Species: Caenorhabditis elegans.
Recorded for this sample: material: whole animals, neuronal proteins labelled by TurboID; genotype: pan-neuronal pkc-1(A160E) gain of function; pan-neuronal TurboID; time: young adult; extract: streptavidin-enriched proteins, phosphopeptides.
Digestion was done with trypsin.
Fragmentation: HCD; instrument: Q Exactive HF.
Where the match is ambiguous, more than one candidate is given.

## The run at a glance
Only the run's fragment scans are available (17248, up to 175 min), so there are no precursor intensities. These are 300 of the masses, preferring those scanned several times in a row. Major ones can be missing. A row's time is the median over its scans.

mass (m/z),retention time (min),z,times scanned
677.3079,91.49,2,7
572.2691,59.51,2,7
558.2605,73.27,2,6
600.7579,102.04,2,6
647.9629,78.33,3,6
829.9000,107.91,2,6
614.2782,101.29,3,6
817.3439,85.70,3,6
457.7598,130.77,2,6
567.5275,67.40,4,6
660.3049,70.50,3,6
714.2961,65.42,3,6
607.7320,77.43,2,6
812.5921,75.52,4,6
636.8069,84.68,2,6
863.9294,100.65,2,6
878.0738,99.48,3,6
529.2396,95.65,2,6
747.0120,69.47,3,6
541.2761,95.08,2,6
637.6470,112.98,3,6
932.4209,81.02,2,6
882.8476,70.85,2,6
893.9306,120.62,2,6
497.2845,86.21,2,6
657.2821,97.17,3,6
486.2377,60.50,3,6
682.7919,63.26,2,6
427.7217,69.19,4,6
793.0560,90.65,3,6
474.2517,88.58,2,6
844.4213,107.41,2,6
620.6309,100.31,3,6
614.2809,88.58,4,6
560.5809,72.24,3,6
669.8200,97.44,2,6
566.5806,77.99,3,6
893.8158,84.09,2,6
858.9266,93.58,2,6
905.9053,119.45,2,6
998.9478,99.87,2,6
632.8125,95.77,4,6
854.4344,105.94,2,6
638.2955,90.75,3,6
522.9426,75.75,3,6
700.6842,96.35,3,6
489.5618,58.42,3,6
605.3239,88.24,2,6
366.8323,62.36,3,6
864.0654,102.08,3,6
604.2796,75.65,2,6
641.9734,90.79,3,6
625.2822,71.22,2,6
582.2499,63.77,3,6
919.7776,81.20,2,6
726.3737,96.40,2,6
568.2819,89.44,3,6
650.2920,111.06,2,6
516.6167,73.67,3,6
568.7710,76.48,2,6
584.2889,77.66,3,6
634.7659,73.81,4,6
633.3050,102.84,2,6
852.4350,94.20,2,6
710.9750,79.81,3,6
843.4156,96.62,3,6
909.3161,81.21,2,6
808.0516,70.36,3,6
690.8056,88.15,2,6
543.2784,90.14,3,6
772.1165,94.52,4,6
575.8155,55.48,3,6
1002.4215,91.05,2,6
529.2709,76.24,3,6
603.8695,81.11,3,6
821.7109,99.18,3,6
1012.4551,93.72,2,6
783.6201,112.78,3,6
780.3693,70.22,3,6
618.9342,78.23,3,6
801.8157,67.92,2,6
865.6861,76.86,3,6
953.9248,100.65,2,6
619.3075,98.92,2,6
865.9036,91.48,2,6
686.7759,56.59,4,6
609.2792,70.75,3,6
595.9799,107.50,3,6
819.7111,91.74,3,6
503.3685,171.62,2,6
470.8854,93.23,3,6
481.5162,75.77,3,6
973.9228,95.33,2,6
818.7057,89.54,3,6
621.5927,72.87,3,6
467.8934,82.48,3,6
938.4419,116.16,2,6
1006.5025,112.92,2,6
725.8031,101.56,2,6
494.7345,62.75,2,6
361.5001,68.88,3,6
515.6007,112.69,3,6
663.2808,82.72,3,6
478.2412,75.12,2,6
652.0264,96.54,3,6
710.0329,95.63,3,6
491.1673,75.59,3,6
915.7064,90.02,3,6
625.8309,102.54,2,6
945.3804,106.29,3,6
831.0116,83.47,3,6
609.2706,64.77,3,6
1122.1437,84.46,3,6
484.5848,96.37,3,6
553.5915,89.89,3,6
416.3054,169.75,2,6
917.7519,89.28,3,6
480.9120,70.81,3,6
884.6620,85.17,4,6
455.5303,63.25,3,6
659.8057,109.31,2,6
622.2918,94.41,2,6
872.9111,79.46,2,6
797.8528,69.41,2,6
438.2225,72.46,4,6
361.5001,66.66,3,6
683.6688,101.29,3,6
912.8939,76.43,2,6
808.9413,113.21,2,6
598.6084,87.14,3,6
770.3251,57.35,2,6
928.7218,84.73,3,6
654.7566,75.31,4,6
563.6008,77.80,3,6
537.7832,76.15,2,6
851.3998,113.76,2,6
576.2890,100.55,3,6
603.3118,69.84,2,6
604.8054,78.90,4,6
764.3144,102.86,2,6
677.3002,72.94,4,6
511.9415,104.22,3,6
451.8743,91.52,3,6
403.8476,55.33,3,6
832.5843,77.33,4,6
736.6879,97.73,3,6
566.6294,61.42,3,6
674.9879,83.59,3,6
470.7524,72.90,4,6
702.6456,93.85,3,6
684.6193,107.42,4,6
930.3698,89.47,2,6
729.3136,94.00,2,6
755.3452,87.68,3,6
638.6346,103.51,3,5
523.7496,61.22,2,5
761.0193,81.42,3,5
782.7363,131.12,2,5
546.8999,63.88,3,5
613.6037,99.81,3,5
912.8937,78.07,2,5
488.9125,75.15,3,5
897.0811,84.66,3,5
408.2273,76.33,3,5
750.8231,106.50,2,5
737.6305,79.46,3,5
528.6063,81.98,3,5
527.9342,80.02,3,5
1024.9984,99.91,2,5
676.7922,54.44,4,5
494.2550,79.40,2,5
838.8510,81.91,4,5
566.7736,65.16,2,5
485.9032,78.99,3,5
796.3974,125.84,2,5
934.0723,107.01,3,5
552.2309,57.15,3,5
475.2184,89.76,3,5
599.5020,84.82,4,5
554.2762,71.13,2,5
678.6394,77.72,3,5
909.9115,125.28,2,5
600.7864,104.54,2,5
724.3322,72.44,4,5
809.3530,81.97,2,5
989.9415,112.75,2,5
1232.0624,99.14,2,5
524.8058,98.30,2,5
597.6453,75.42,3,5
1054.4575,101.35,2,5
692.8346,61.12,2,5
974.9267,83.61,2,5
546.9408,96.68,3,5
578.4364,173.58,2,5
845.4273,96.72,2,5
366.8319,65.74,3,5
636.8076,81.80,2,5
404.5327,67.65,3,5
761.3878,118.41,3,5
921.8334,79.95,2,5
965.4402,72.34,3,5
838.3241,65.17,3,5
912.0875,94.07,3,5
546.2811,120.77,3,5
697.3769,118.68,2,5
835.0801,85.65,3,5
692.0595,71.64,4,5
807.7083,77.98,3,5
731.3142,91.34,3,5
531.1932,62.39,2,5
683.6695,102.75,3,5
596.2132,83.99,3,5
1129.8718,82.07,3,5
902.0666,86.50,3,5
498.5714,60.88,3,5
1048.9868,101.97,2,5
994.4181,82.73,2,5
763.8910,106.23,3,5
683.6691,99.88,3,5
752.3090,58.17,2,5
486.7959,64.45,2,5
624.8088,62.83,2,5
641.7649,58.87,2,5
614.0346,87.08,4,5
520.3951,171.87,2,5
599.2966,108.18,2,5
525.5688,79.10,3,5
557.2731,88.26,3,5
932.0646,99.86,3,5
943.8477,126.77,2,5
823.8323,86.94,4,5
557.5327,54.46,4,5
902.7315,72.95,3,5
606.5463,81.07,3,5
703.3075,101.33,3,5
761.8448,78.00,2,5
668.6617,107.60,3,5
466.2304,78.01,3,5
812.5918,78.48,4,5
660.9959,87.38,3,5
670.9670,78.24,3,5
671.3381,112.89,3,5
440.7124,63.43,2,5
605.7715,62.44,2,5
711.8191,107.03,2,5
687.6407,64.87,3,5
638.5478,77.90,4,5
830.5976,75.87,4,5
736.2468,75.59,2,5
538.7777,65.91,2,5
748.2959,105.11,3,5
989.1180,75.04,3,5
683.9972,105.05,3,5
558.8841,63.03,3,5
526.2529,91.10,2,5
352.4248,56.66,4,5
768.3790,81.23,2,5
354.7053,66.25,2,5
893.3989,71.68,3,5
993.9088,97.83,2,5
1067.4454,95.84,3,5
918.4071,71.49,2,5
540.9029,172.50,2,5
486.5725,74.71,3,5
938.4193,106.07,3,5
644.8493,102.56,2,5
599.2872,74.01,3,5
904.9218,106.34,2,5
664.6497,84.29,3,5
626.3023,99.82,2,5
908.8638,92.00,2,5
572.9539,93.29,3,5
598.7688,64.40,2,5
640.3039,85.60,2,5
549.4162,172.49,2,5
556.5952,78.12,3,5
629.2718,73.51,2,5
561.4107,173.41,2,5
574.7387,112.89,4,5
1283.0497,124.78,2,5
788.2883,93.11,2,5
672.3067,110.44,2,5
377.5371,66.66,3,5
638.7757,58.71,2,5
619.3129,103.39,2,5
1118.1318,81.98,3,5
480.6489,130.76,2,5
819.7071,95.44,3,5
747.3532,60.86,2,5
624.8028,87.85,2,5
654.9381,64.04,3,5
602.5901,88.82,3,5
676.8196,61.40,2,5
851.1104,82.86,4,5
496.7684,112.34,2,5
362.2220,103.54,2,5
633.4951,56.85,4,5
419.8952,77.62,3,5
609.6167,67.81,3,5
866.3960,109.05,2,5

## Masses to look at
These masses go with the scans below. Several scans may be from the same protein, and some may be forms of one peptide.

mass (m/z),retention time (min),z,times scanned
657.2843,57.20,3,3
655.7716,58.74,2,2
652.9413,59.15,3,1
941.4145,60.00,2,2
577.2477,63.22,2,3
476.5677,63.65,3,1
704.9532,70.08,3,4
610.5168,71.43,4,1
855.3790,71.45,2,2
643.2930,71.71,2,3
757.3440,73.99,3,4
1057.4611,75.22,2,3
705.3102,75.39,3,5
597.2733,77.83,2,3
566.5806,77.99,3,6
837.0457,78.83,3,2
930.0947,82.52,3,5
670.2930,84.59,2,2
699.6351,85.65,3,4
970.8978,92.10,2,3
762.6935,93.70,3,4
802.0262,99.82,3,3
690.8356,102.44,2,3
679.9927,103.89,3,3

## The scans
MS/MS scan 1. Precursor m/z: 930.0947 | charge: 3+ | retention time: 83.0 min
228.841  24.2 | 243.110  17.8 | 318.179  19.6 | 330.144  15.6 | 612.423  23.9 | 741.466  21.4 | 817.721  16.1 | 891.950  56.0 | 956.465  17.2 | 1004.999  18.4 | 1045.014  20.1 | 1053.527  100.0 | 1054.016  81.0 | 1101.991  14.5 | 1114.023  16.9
Explained peaks: 243.110 int. NQ, 330.144 int. SNQ, 612.423 y5, 741.466 y6, 891.950 y16^2, 956.465 y17^2, 1004.999 y18^2, 1045.014 y19-NH3^2, 1053.527 y19^2
Putative peptide: VSNQSS[Phospho]PPEPAVNESEEADEPVLKR
Match confidence: 0.55
Lower-ranked matches: VS[Phospho]NQSSPPEPAVNESEEADEPVLKR (0.20); VSNQS[Phospho]SPPEPAVNESEEADEPVLKR (0.15)
These differ only in where the modification sits.

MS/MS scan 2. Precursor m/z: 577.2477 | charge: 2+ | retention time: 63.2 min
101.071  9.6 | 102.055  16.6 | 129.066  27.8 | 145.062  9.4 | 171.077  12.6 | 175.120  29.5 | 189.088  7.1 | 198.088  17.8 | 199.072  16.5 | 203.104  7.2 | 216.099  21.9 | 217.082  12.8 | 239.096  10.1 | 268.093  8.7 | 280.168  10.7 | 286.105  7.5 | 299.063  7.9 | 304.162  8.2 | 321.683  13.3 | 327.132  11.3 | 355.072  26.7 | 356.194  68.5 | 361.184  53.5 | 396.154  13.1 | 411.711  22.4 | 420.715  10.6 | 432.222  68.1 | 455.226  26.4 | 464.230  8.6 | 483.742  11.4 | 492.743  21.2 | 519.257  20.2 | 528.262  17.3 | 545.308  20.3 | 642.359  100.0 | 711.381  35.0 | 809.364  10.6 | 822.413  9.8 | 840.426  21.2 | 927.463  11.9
Explained peaks: 101.071 a2, 102.055 imm. E, 129.066 b2, 145.062 int. GS, 175.120 y1, 189.088 int. SE-CO, 198.088 b3-H2O, 199.072 int. SE-H2O, 216.099 b3, 217.082 int. SE, 304.162 y2, 321.683 y6^2, 327.132 b4-H2O, 356.194 y7-H3PO4^2, 361.184 y3, 420.715 y8-H3PO4^2, 432.222 y4, 464.230 y9-H3PO4^2, 492.743 y10-H3PO4^2, 528.262 prec-H3PO4^2, 545.308 y5, 642.359 y6, 711.381 y7-H3PO4, 809.364 y7, 840.426 y8-H3PO4, 927.463 y9-H3PO4
Putative peptide: AGSES[Phospho]PLAGER
Match confidence: 0.99
Lower-ranked matches: none

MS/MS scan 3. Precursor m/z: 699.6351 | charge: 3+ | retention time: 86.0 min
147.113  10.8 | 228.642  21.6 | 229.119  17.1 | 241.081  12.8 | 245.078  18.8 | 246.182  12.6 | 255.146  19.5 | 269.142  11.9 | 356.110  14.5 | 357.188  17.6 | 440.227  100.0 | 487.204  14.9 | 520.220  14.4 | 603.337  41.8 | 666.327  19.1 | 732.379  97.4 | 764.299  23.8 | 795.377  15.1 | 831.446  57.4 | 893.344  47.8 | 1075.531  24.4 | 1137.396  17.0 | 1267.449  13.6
Explained peaks: 147.113 y1, 228.642 y4-H2O^2, 229.119 int. EV, 245.078 int. ED, 246.182 y2, 269.142 b5-H3PO4^2, 357.188 b3, 440.227 b4-H3PO4, 487.204 int. EVEE, 520.220 b9-H3PO4^2, 603.337 y5, 666.327 b6-H3PO4, 732.379 y6, 764.299 b6, 831.446 y7, 893.344 b7
Putative peptide: RAET[Phospho]PEEEDEVEEEVVK
Match confidence: 0.99
Lower-ranked matches: none

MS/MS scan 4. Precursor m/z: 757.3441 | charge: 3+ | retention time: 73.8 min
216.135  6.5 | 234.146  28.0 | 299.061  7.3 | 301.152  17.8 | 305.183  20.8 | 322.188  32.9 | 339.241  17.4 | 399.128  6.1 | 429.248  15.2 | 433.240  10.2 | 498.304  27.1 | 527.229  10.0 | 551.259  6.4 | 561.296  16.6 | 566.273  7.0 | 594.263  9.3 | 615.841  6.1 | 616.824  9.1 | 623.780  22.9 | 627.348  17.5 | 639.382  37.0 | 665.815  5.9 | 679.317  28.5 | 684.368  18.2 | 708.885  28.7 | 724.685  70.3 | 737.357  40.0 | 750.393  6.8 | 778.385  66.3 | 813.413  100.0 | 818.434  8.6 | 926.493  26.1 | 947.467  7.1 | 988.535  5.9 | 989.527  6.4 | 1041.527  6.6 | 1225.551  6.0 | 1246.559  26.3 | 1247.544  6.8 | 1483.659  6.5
Explained peaks: 216.135 y2-H2O, 234.146 y2, 305.183 y3, 433.240 y4, 498.304 b4, 561.296 y5, 566.273 y10-H3PO4^2, 623.780 y11-H3PO4^2, 627.348 b5, 684.368 b6, 724.685 prec-H3PO4^3, 813.413 b7, 818.434 y7, 926.493 b8, 947.467 y8, 1041.527 b9, 1246.559 y11-H3PO4, 1483.659 b13-H3PO4
Putative peptide: RILDEGEIDS[Phospho]DEEKQQASK
Match confidence: 0.99
Lower-ranked matches: none

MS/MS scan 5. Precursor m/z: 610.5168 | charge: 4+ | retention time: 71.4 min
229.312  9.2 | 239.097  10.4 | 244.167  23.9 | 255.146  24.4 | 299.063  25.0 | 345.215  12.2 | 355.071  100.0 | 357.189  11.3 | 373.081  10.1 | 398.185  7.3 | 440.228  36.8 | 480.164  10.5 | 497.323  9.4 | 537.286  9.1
Explained peaks: 244.167 y2, 345.215 y3, 357.189 b3, 398.185 b7-H3PO4^2, 440.228 b4-H3PO4, 537.286 b5-H3PO4
Putative peptide: RAET[Phospho]PEEEDDEEEEVVKTPK
Match confidence: 0.90
Lower-ranked matches: none

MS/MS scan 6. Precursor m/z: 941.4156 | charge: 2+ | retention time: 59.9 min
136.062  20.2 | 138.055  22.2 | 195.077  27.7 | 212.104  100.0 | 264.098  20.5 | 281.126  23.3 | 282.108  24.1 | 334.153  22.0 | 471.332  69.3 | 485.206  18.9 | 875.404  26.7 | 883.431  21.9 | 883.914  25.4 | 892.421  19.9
Explained peaks: 195.077 b2-NH3, 212.104 b2, 281.126 b3-H2O, 282.108 b3-NH3, 471.332 y4, 485.206 b5, 875.404 y17-H2O^2, 883.431 y8, 892.421 prec-H3PO4^2
Putative peptide: NPSADADVNDTGSS[Phospho]PVKK
Match confidence: 0.50
Lower-ranked matches: none

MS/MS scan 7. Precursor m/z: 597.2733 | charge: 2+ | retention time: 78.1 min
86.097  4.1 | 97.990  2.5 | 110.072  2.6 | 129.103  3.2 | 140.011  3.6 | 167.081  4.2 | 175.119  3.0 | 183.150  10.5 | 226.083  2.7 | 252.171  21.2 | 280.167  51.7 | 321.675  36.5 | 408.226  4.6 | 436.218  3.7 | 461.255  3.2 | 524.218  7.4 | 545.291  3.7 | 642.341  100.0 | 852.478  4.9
Explained peaks: 86.097 imm. L/I, 175.119 y1, 321.675 y5^2, 461.255 y8-H3PO4^2, 545.291 y4, 642.341 y5, 852.478 y7
Putative peptide: SSS[Phospho]PIPPLC[Carbamidomethyl]R
Match confidence: 0.90
Lower-ranked matches: none

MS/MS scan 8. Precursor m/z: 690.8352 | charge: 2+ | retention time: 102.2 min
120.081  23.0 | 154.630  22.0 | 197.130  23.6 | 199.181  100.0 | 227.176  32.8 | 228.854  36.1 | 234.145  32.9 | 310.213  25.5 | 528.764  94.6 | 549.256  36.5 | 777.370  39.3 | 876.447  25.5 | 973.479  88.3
Explained peaks: 197.130 int. PV, 199.181 a2, 227.176 b2, 234.145 y2, 310.213 b3-H3PO4, 528.764 y10-H3PO4^2, 549.256 y5, 777.370 y7, 876.447 y8, 973.479 y9
Putative peptide: LIT[Phospho]PVLDADESK
Match confidence: 0.99
Lower-ranked matches: none

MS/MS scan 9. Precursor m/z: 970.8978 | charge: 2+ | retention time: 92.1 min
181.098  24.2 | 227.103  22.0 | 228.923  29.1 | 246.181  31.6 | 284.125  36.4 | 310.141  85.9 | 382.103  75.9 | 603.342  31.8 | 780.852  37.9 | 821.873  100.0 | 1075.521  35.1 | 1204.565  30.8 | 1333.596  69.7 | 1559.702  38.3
Explained peaks: 227.103 int. PE, 246.181 y2, 284.125 b3-H3PO4, 382.103 b3, 603.342 y5, 821.873 y14-H3PO4^2, 1075.521 y9, 1204.565 y10, 1333.596 y11, 1559.702 y13
Putative peptide: AET[Phospho]PEEEDEVEEEVVK
Match confidence: 0.90
Lower-ranked matches: none

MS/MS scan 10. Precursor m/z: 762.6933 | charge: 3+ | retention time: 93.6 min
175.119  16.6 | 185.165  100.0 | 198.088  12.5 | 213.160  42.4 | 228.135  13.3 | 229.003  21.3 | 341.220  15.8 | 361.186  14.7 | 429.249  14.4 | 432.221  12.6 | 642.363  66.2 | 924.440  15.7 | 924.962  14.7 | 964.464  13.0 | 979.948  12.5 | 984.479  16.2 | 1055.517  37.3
Against scan 2, this peptide measures about 1132.58 Da heavier. Shared peaks include scan 2's y1, y3, y4 and y6.
Explained peaks: 175.119 y1, 185.165 a2, 213.160 b2, 228.135 int. VQ, 341.220 b3, 361.186 y3, 432.221 y4, 642.363 y6, 924.440 y18-H3PO4^2, 984.479 y10-H3PO4, 1055.517 y11-H3PO4
Putative peptide: IVQSFIDDSKAGSES[Phospho]PLAGER
Match confidence: 0.75
Lower-ranked matches: IVQSFIDDSKAGS[Phospho]ESPLAGER (0.15)
These differ only in where the modification sits.

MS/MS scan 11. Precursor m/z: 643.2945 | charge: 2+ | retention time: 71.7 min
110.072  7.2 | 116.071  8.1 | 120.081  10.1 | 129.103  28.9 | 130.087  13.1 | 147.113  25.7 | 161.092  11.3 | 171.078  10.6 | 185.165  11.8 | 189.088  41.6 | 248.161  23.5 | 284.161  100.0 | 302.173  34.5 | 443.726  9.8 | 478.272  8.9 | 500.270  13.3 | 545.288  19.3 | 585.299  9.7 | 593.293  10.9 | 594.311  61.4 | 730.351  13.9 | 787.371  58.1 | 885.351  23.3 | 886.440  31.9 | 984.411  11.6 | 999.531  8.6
Explained peaks: 110.072 imm. H, 120.081 imm. F, 129.103 y1-H2O, 130.087 y1-NH3, 147.113 y1, 161.092 a2, 171.078 b2-H2O, 189.088 b2, 248.161 y2, 284.161 b3-H2O, 302.173 b3, 443.726 y8-H3PO4^2, 478.272 y4-H3PO4, 500.270 y9-H3PO4^2, 593.293 y5-H3PO4, 594.311 prec-H3PO4^2, 730.351 y6-H3PO4, 787.371 y7-H3PO4, 885.351 y7, 886.440 y8-H3PO4, 999.531 y9-H3PO4
Putative peptide: STLVGHDT[Phospho]FTK
Match confidence: 0.98
Lower-ranked matches: none

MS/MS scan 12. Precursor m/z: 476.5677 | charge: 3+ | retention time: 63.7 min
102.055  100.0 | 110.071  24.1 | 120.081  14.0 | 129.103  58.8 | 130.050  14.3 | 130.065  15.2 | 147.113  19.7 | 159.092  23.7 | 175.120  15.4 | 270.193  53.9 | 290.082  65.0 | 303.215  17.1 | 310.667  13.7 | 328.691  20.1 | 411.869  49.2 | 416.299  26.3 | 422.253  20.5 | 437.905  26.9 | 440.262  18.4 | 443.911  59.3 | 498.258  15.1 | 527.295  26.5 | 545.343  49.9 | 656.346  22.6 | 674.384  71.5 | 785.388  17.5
Explained peaks: 102.055 imm. E, 129.103 y1-H2O, 147.113 y1, 270.193 b2, 303.215 y2, 328.691 y5-H2O^2, 416.299 y3, 440.262 b4-H3PO4, 443.911 prec-H3PO4^3, 527.295 b5-H3PO4, 545.343 y4, 674.384 y5, 785.388 b7-H3PO4
Putative peptide: RLS[Phospho]TSEEELRK
Match confidence: 0.40
Lower-ranked matches: RLSTS[Phospho]EEELRK (0.30); RLST[Phospho]SEEELRK (0.30)
These differ only in where the modification sits.

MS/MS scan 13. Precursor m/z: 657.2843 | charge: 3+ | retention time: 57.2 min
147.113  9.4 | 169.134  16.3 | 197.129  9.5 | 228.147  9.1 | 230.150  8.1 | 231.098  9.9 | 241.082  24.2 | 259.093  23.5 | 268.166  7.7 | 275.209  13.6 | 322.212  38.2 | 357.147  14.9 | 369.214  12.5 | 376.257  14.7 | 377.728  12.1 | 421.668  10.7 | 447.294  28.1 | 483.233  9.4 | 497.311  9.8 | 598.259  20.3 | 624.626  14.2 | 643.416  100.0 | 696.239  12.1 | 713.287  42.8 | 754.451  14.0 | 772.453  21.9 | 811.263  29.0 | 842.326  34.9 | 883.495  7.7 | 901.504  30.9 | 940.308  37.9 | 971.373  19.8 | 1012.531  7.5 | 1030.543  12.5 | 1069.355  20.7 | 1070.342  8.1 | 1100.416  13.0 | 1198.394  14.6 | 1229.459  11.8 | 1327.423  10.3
Explained peaks: 147.113 y1, 169.134 int. PV-CO, 197.129 int. PV, 228.147 b2, 230.150 int. TK, 231.098 int. EE-CO, 241.082 int. EE-H2O, 259.093 int. EE, 268.166 int. PVA, 275.209 y2, 322.212 y6^2, 357.147 b7-H3PO4^2, 369.214 int. PVAT, 376.257 y3, 377.728 y7-H2O^2, 421.668 b8-H3PO4^2, 447.294 y4, 483.233 b5-H3PO4, 497.311 int. PVATK, 598.259 b6-H3PO4, 624.626 prec-H3PO4^3, 643.416 y6, 696.239 b6, 713.287 b7-H3PO4, 754.451 y7-H2O, 772.453 y7, 811.263 b7, 842.326 b8-H3PO4, 883.495 y8-H2O, 901.504 y8, 940.308 b8, 971.373 b9-H3PO4, 1012.531 y9-H2O, 1030.543 y9, 1069.355 b9, 1100.416 b10-H3PO4, 1198.394 b10, 1229.459 b11-H3PO4, 1327.423 b11
Putative peptide: RAAS[Phospho]DDDEEEEPVATKK
Match confidence: 0.99
Lower-ranked matches: none

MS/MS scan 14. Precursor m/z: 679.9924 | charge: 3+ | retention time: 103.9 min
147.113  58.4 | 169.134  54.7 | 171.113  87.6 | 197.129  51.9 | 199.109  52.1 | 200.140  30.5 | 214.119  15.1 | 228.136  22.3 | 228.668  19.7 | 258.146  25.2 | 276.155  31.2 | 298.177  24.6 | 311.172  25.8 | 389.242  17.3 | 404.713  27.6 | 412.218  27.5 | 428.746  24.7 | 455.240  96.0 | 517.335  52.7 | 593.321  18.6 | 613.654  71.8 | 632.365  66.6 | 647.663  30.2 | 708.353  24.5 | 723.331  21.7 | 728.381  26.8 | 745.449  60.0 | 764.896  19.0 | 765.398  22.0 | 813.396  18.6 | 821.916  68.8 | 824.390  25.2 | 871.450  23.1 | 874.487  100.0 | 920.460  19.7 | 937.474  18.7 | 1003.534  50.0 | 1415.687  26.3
Explained peaks: 147.113 y1, 169.134 int. PV-CO, 171.113 a2, 197.129 int. PV, 199.109 b2, 200.140 int. NL-CO, 214.119 int. VN, 228.136 int. NL, 258.146 y2-H2O, 276.155 y2, 298.177 b3, 311.172 int. PVN, 389.242 y3, 412.218 b4, 428.746 y7-H2O^2, 517.335 y4, 593.321 y10-H3PO4^2, 632.365 y5, 708.353 y12-H3PO4^2, 745.449 y6, 764.896 y13-H3PO4^2, 765.398 y13-H3PO4^2 iso1, 821.916 y14-H3PO4^2, 824.390 b8-H3PO4, 871.450 y15-H3PO4^2, 874.487 y7, 937.474 b9-H3PO4, 1003.534 y8, 1415.687 y12-H3PO4
Putative peptide: TPVNLDDS[Phospho]LEEIDKIEK
Match confidence: 0.99
Lower-ranked matches: none

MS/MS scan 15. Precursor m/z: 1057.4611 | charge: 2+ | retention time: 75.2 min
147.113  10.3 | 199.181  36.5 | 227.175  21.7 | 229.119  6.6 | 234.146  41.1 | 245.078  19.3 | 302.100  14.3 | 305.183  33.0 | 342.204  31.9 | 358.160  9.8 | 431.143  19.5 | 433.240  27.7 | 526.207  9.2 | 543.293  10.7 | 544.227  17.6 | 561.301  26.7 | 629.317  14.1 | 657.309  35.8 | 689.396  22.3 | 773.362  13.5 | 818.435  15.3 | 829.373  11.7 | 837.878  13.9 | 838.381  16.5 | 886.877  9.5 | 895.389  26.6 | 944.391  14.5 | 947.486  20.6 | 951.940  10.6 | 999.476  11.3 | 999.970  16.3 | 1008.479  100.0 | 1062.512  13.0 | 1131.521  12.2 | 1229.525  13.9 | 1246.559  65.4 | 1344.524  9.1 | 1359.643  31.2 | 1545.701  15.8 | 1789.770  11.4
Relative to scan 4, this peptide measures about 156.10 Da lighter. The peaks in common include that scan's y2, y3, y4, y5, y7 and y8. Moved by the same mass: scan 4's b4 to 342.204 (b3 here), b7 to 657.309 (b6 here).
Explained peaks: 147.113 y1, 199.181 a2, 227.175 b2, 229.119 int. LD, 234.146 y2, 245.078 int. DE, 302.100 int. DEG, 305.183 y3, 342.204 b3, 358.160 int. LDE, 431.143 int. DEGE, 433.240 y4, 543.293 y5-H2O, 561.301 y5, 629.317 a6, 657.309 b6, 689.396 y6, 773.362 y14-H3PO4^2, 818.435 y7, 837.878 y15-H3PO4^2, 838.381 y15-H3PO4^2 iso1, 886.877 y15^2, 895.389 y16-H3PO4^2, 944.391 y16^2, 947.486 y8, 951.940 y17-H3PO4^2, 1008.479 prec-H3PO4^2, 1062.512 y9, 1131.521 y10-H3PO4, 1229.525 y10, 1246.559 y11-H3PO4, 1344.524 y11, 1359.643 y12-H3PO4, 1545.701 y14-H3PO4, 1789.770 y16-H3PO4
Putative peptide: ILDEGEIDS[Phospho]DEEKQQASK
Match confidence: 0.99
Lower-ranked matches: none

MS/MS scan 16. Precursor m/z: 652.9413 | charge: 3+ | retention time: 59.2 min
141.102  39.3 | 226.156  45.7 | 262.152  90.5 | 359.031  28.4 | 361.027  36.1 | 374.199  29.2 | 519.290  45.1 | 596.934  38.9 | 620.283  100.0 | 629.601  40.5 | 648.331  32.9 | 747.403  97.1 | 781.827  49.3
Explained peaks: 141.102 a2, 226.156 int. PK, 262.152 y2, 374.199 y6^2, 519.290 y4, 620.283 prec-H3PO4^3, 648.331 y5, 747.403 y6, 781.827 y13-H3PO4^2
Putative peptide: APKS[Phospho]DEEDEEVEKESR
Match confidence: 0.90
Lower-ranked matches: none

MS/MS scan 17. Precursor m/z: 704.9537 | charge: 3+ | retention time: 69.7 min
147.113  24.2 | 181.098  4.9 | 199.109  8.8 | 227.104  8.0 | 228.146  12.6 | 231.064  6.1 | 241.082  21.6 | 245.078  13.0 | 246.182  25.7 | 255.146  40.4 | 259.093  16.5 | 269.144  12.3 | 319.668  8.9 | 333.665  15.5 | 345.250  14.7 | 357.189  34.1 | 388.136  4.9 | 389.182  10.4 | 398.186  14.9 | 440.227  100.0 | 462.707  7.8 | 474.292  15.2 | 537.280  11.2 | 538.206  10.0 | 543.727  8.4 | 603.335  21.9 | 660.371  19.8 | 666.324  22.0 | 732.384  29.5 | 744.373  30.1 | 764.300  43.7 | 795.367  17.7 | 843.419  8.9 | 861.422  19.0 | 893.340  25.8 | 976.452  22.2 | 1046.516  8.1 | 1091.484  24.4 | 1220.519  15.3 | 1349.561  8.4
Explained peaks: 147.113 y1, 199.109 int. PE-CO, 227.104 int. PE, 228.146 b2, 231.064 int. DD, 241.082 int. EE-H2O, 245.078 int. ED, 246.182 y2, 259.093 int. EE, 269.144 b5-H3PO4^2, 333.665 b6-H3PO4^2, 345.250 y3, 357.189 b3, 388.136 int. EEE, 398.186 b7-H3PO4^2, 440.227 b4-H3PO4, 462.707 b8-H3PO4^2, 474.292 y4, 537.280 b5-H3PO4, 538.206 b4, 603.335 y5, 666.324 b6-H3PO4, 732.384 y6, 764.300 b6, 795.367 b7-H3PO4, 843.419 y7-H2O, 861.422 y7, 893.340 b7, 976.452 y8, 1091.484 y9, 1220.519 y10, 1349.561 y11
Putative peptide: RAET[Phospho]PEEEDDEEEEVVK
Match confidence: 0.99
Lower-ranked matches: none

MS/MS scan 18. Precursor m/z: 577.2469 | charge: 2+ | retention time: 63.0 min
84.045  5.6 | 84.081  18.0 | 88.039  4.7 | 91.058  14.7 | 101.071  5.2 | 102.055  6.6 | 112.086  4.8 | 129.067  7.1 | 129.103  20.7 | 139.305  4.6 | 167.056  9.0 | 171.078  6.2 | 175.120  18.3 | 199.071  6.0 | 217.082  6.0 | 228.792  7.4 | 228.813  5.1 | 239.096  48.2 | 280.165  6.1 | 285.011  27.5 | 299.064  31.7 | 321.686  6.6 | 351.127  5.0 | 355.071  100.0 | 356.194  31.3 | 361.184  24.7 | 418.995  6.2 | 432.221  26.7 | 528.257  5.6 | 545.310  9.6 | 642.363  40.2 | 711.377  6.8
Same precursor as scan 2 and at about the same time. Shared peaks include that scan's b2, y1, y3, y4, y5, y6 and y6^2.
Explained peaks: 84.045 imm. E-H2O, 101.071 a2, 102.055 imm. E, 112.086 imm. R-NH3, 129.067 b2, 175.120 y1, 321.686 y6^2, 356.194 y7-H3PO4^2, 361.184 y3, 432.221 y4, 528.257 prec-H3PO4^2, 545.310 y5, 642.363 y6, 711.377 y7-H3PO4
Putative peptide: AGSES[Phospho]PLAGER
Match confidence: 0.98
Lower-ranked matches: none

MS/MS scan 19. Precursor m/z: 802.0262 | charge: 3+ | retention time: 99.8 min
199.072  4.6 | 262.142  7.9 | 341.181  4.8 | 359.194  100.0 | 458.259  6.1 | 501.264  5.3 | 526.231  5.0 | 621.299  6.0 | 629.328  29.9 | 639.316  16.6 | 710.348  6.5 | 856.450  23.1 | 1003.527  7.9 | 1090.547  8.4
Explained peaks: 262.142 y2, 341.181 y3-H2O, 359.194 y3, 458.259 y4, 629.328 y6, 856.450 y8, 1003.527 y9, 1090.547 y10
Putative peptide: ASSTQSLASGS[Phospho]EQSFNLGNVPDK
Match confidence: 0.15
Lower-ranked matches: ASSTQSLAS[Phospho]GSEQSFNLGNVPDK (0.15); ASSTQS[Phospho]LASGSEQSFNLGNVPDK (0.15); ASS[Phospho]TQSLASGSEQSFNLGNVPDK (0.15)
These differ only in where the modification sits.

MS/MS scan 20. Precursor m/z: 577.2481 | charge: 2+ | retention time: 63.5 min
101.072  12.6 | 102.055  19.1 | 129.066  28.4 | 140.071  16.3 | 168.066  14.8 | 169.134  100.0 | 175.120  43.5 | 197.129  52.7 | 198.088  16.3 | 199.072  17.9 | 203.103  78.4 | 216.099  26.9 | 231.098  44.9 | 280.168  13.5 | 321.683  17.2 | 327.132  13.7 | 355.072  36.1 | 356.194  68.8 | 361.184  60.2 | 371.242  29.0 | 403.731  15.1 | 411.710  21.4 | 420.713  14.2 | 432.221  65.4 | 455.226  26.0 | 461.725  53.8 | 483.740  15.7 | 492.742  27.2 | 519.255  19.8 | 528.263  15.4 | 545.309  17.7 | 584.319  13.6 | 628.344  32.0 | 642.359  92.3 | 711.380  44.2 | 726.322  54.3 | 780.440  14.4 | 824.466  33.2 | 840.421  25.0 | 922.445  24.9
The same precursor as scan 2 and at about the same time. The peaks in common include that scan's b2, b3, y1, y3, y4, y5, y6 and y6^2.
Explained peaks: 101.072 a2, 102.055 imm. E, 129.066 b2, 175.120 y1, 198.088 b3-H2O, 216.099 b3, 321.683 y6^2, 327.132 b4-H2O, 356.194 y7-H3PO4^2, 361.184 y3, 420.713 y8-H3PO4^2, 432.221 y4, 492.742 y10-H3PO4^2, 528.263 prec-H3PO4^2, 545.309 y5, 642.359 y6, 711.380 y7-H3PO4, 840.421 y8-H3PO4
Putative peptide: AGSES[Phospho]PLAGER
Match confidence: 0.99
Lower-ranked matches: none

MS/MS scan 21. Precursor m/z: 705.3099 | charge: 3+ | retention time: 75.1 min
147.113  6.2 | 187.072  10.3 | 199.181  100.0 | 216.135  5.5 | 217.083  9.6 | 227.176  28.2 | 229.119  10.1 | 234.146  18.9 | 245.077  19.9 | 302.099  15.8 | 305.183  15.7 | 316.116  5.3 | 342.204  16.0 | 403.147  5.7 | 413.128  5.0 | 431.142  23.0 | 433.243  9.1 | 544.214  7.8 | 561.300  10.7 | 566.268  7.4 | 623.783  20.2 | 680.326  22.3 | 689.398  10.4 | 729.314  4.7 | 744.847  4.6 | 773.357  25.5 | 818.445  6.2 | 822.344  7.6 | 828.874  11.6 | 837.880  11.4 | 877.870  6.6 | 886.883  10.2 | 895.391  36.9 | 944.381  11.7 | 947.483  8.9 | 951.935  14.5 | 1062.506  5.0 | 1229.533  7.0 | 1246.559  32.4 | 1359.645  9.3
Same neutral mass as scan 15, at another charge and at about the same time. The peaks in common include scan 15's y3, y4, y5, y6, y7, y8, y9 and y16^2.
Explained peaks: 147.113 y1, 187.072 int. EG, 199.181 a2, 216.135 y2-H2O, 217.083 int. DE-CO, 227.176 b2, 229.119 int. LD, 234.146 y2, 245.077 int. DE, 302.099 int. DEG, 305.183 y3, 316.116 int. EGE, 342.204 b3, 431.142 int. DEGE, 433.243 y4, 561.300 y5, 566.268 y10-H3PO4^2, 623.783 y11-H3PO4^2, 680.326 y12-H3PO4^2, 689.398 y6, 729.314 y12^2, 744.847 y13-H3PO4^2, 773.357 y14-H3PO4^2, 818.445 y7, 822.344 y14^2, 837.880 y15-H3PO4^2, 877.870 y15-H2O^2, 895.391 y16-H3PO4^2, 944.381 y16^2, 947.483 y8, 951.935 y17-H3PO4^2, 1062.506 y9, 1246.559 y11-H3PO4, 1359.645 y12-H3PO4
Putative peptide: ILDEGEIDS[Phospho]DEEKQQASK
Match confidence: 0.99
Lower-ranked matches: none

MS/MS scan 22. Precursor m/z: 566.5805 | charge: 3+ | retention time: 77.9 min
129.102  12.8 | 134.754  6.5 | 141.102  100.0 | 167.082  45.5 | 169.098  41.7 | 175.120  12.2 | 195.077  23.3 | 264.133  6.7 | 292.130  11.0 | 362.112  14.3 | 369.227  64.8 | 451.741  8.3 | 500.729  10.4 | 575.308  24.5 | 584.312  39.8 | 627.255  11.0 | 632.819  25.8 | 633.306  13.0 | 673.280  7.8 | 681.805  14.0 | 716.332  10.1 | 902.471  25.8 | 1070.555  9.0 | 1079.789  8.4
Explained peaks: 141.102 a2, 169.098 b2, 175.120 y1, 362.112 int. PPS[Phospho], 369.227 y3, 451.741 y8-H3PO4^2, 500.729 y8^2, 575.308 y5-H3PO4, 584.312 y11-H3PO4^2, 627.255 b6, 633.306 y11^2, 673.280 y5, 716.332 y13-H3PO4^2, 902.471 y8-H3PO4, 1070.555 y10-H3PO4
Putative peptide: APPS[Phospho]PPAPVMHS[Phospho]PPR
Match confidence: 0.99
Lower-ranked matches: none

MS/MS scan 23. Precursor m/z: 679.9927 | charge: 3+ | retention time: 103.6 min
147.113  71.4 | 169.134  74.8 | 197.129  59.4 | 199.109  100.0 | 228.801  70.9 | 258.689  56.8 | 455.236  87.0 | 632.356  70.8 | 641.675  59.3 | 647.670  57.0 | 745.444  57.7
Same precursor as scan 14 and at about the same time. The peaks in common include that scan's b2, y1, y5 and y6.
Explained peaks: 147.113 y1, 199.109 b2, 632.356 y5, 745.444 y6
Putative peptide: TPVNLDDS[Phospho]LEEIDKIEK
Match confidence: 0.70
Lower-ranked matches: T[Phospho]PVNLDDSLEEIDKIEK (0.15)
These differ only in where the modification sits.

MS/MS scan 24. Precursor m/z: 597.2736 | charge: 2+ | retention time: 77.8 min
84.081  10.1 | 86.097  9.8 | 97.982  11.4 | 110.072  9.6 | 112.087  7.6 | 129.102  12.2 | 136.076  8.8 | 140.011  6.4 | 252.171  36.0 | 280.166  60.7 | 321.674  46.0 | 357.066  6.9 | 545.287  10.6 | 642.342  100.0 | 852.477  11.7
Explained peaks: 86.097 imm. L/I, 112.087 imm. R-NH3, 321.674 y5^2, 545.287 y4, 642.342 y5, 852.477 y7
Putative peptide: SSS[Phospho]PIPPLC[Carbamidomethyl]R
Match confidence: 0.45
Lower-ranked matches: SS[Phospho]SPIPPLC[Carbamidomethyl]R (0.25); S[Phospho]SSPIPPLC[Carbamidomethyl]R (0.20)
These differ only in where the modification sits.

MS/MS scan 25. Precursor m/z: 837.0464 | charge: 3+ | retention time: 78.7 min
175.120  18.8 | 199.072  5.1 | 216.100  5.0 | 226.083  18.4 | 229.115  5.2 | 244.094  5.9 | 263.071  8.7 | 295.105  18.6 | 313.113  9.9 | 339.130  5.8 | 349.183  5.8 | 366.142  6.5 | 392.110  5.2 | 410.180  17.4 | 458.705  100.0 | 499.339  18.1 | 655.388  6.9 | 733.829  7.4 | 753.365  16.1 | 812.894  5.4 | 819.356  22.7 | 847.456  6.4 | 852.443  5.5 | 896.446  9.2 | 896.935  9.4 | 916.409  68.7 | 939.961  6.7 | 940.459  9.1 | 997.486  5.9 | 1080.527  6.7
Explained peaks: 175.120 y1, 216.100 a2, 226.083 b2-H2O, 244.094 b2, 313.113 b3-H2O, 499.339 y4, 655.388 y6-H3PO4, 753.365 y6, 847.456 y16-H3PO4^2, 852.443 y7, 896.446 y16^2, 939.961 y17^2, 940.459 y17^2 iso1, 997.486 y18^2, 1080.527 y9
Putative peptide: ENSANDSPANTNDVDIVSS[Phospho]PVKR
Match confidence: 0.75
Lower-ranked matches: ENSANDSPANTNDVDIVS[Phospho]SPVKR (0.15)
These differ only in where the modification sits.

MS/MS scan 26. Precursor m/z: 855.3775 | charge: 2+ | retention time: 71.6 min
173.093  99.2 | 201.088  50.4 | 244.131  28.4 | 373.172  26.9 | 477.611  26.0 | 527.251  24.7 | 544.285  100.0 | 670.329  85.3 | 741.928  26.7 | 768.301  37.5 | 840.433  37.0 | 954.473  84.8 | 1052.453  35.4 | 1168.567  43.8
Explained peaks: 173.093 b2, 201.088 int. AE, 244.131 b3, 373.172 b4, 527.251 y5-NH3, 544.285 y5, 670.329 y7-H3PO4, 768.301 y7, 840.433 y9-H3PO4, 954.473 y10-H3PO4, 1052.453 y10, 1168.567 y12-H3PO4
Putative peptide: TAAEADVNGLGS[Phospho]PSANR
Match confidence: 0.98
Lower-ranked matches: none

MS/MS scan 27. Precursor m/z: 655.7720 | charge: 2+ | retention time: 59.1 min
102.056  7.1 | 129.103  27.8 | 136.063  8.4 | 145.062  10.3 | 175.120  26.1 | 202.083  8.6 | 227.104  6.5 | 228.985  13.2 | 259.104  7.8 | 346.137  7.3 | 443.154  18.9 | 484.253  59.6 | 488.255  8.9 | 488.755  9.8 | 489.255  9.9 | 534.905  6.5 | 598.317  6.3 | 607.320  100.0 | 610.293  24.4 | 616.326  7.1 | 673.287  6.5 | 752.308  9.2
Explained peaks: 145.062 b2, 175.120 y1, 259.104 b3, 346.137 b4, 443.154 b5-NH3, 484.253 y4, 752.308 y6
Putative peptide: SGNSNVTS[Phospho]PPDR
Match confidence: 0.85
Lower-ranked matches: SGNSNVT[Phospho]SPPDR (0.15)
These differ only in where the modification sits.

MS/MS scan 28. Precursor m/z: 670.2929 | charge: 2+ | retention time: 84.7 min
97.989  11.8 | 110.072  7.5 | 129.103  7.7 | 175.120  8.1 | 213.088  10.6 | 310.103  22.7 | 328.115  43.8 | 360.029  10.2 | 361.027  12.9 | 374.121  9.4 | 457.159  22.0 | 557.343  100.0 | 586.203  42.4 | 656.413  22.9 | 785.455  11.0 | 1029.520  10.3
Explained peaks: 175.120 y1, 213.088 b2-H3PO4, 328.115 b3-H3PO4, 374.121 int. DEE, 457.159 b4-H3PO4, 557.343 y5, 586.203 b5-H3PO4, 656.413 y6, 785.455 y7, 1029.520 y9
Putative peptide: [Acetyl]-S[Phospho]TDEEVPLATR
Match confidence: 0.60
Lower-ranked matches: [Acetyl]-ST[Phospho]DEEVPLATR (0.40)
These differ only in where the modification sits.

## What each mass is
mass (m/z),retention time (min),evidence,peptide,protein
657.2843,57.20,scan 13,RAAS[Phospho]DDDEEEEPVATKK,cec-5
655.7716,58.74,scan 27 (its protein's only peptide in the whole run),SGNSNVTS[Phospho]PPDR (site uncertain),egl-45 (rests on one peptide)
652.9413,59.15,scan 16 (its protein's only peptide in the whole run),APKS[Phospho]DEEDEEVEKESR,rad-54.l2 (rests on one peptide)
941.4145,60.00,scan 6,NPSADADVNDTGSS[Phospho]PVKK (uncertain),"hmg-12, if the peptide is right"
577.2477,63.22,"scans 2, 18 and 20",AGSES[Phospho]PLAGER,brap-2
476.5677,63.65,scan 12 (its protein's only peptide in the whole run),RLS[Phospho]TSEEELRK (site uncertain),pgp-4 (rests on one peptide)
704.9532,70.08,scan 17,RAET[Phospho]PEEEDDEEEEVVK,cec-5
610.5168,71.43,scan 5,RAET[Phospho]PEEEDDEEEEVVKTPK,cec-5
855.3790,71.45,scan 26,TAAEADVNGLGS[Phospho]PSANR,hmg-12
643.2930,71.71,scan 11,STLVGHDT[Phospho]FTK,"Streptavidin (P22629) of Streptomyces avidinii, a contaminant"
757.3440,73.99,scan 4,RILDEGEIDS[Phospho]DEEKQQASK,sna-2
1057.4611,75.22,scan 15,ILDEGEIDS[Phospho]DEEKQQASK,sna-2
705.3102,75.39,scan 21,ILDEGEIDS[Phospho]DEEKQQASK,sna-2
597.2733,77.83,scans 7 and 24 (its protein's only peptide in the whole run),SSS[Phospho]PIPPLC[Carbamidomethyl]R,gab-1 (rests on one peptide)
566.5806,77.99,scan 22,APPS[Phospho]PPAPVMHS[Phospho]PPR,T27F2.1
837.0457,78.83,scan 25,ENSANDSPANTNDVDIVSS[Phospho]PVKR (site uncertain),hmg-12
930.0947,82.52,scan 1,VSNQSS[Phospho]PPEPAVNESEEADEPVLKR (site uncertain),hmg-12
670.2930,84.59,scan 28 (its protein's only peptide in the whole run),[Acetyl]-S[Phospho]TDEEVPLATR (site uncertain),dpf-7 (rests on one peptide)
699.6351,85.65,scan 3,RAET[Phospho]PEEEDEVEEEVVK,cec-5
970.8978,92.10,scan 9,AET[Phospho]PEEEDEVEEEVVK,cec-5
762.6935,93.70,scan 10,IVQSFIDDSKAGSES[Phospho]PLAGER (site uncertain),brap-2
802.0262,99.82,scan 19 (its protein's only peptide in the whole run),ASSTQSLASGS[Phospho]EQSFNLGNVPDK (only a guess),"fbxl-3, if the peptide is right (rests on one peptide)"
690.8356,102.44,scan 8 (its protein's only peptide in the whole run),LIT[Phospho]PVLDADESK,C39H7.4 (rests on one peptide)
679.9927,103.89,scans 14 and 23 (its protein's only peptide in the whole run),TPVNLDDS[Phospho]LEEIDKIEK,Rab-like protein 6 (Q19210) (rests on one peptide)

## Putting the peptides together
- Scans 1, 25 and 26: 3 peptides of High mobility group protein hmg-12 (hmg-12, G5EDQ2). These scans cover residues 74-96, 220-236 and 246-270 of its 315 residues. Scan 6 may belong here too.
- Scans 2, 10, 18 and 20: 2 peptides of BRCA1-associated protein homolog 2 (brap-2, Q95QN6). These scans cover residues 20-40 of its 590 residues.
- Scans 3, 5, 9, 13 and 17: 5 peptides of Chromo domain-containing protein (cec-5, Q19973). These scans cover residues 223-239, 245-264 and 271-287 of its 374 residues.
- Scans 4, 15 and 21: 2 peptides of Small Nuclear RNA (snRNA) Associated protein (sna-2, Q94050). These scans cover residues 534-552 of its 663 residues.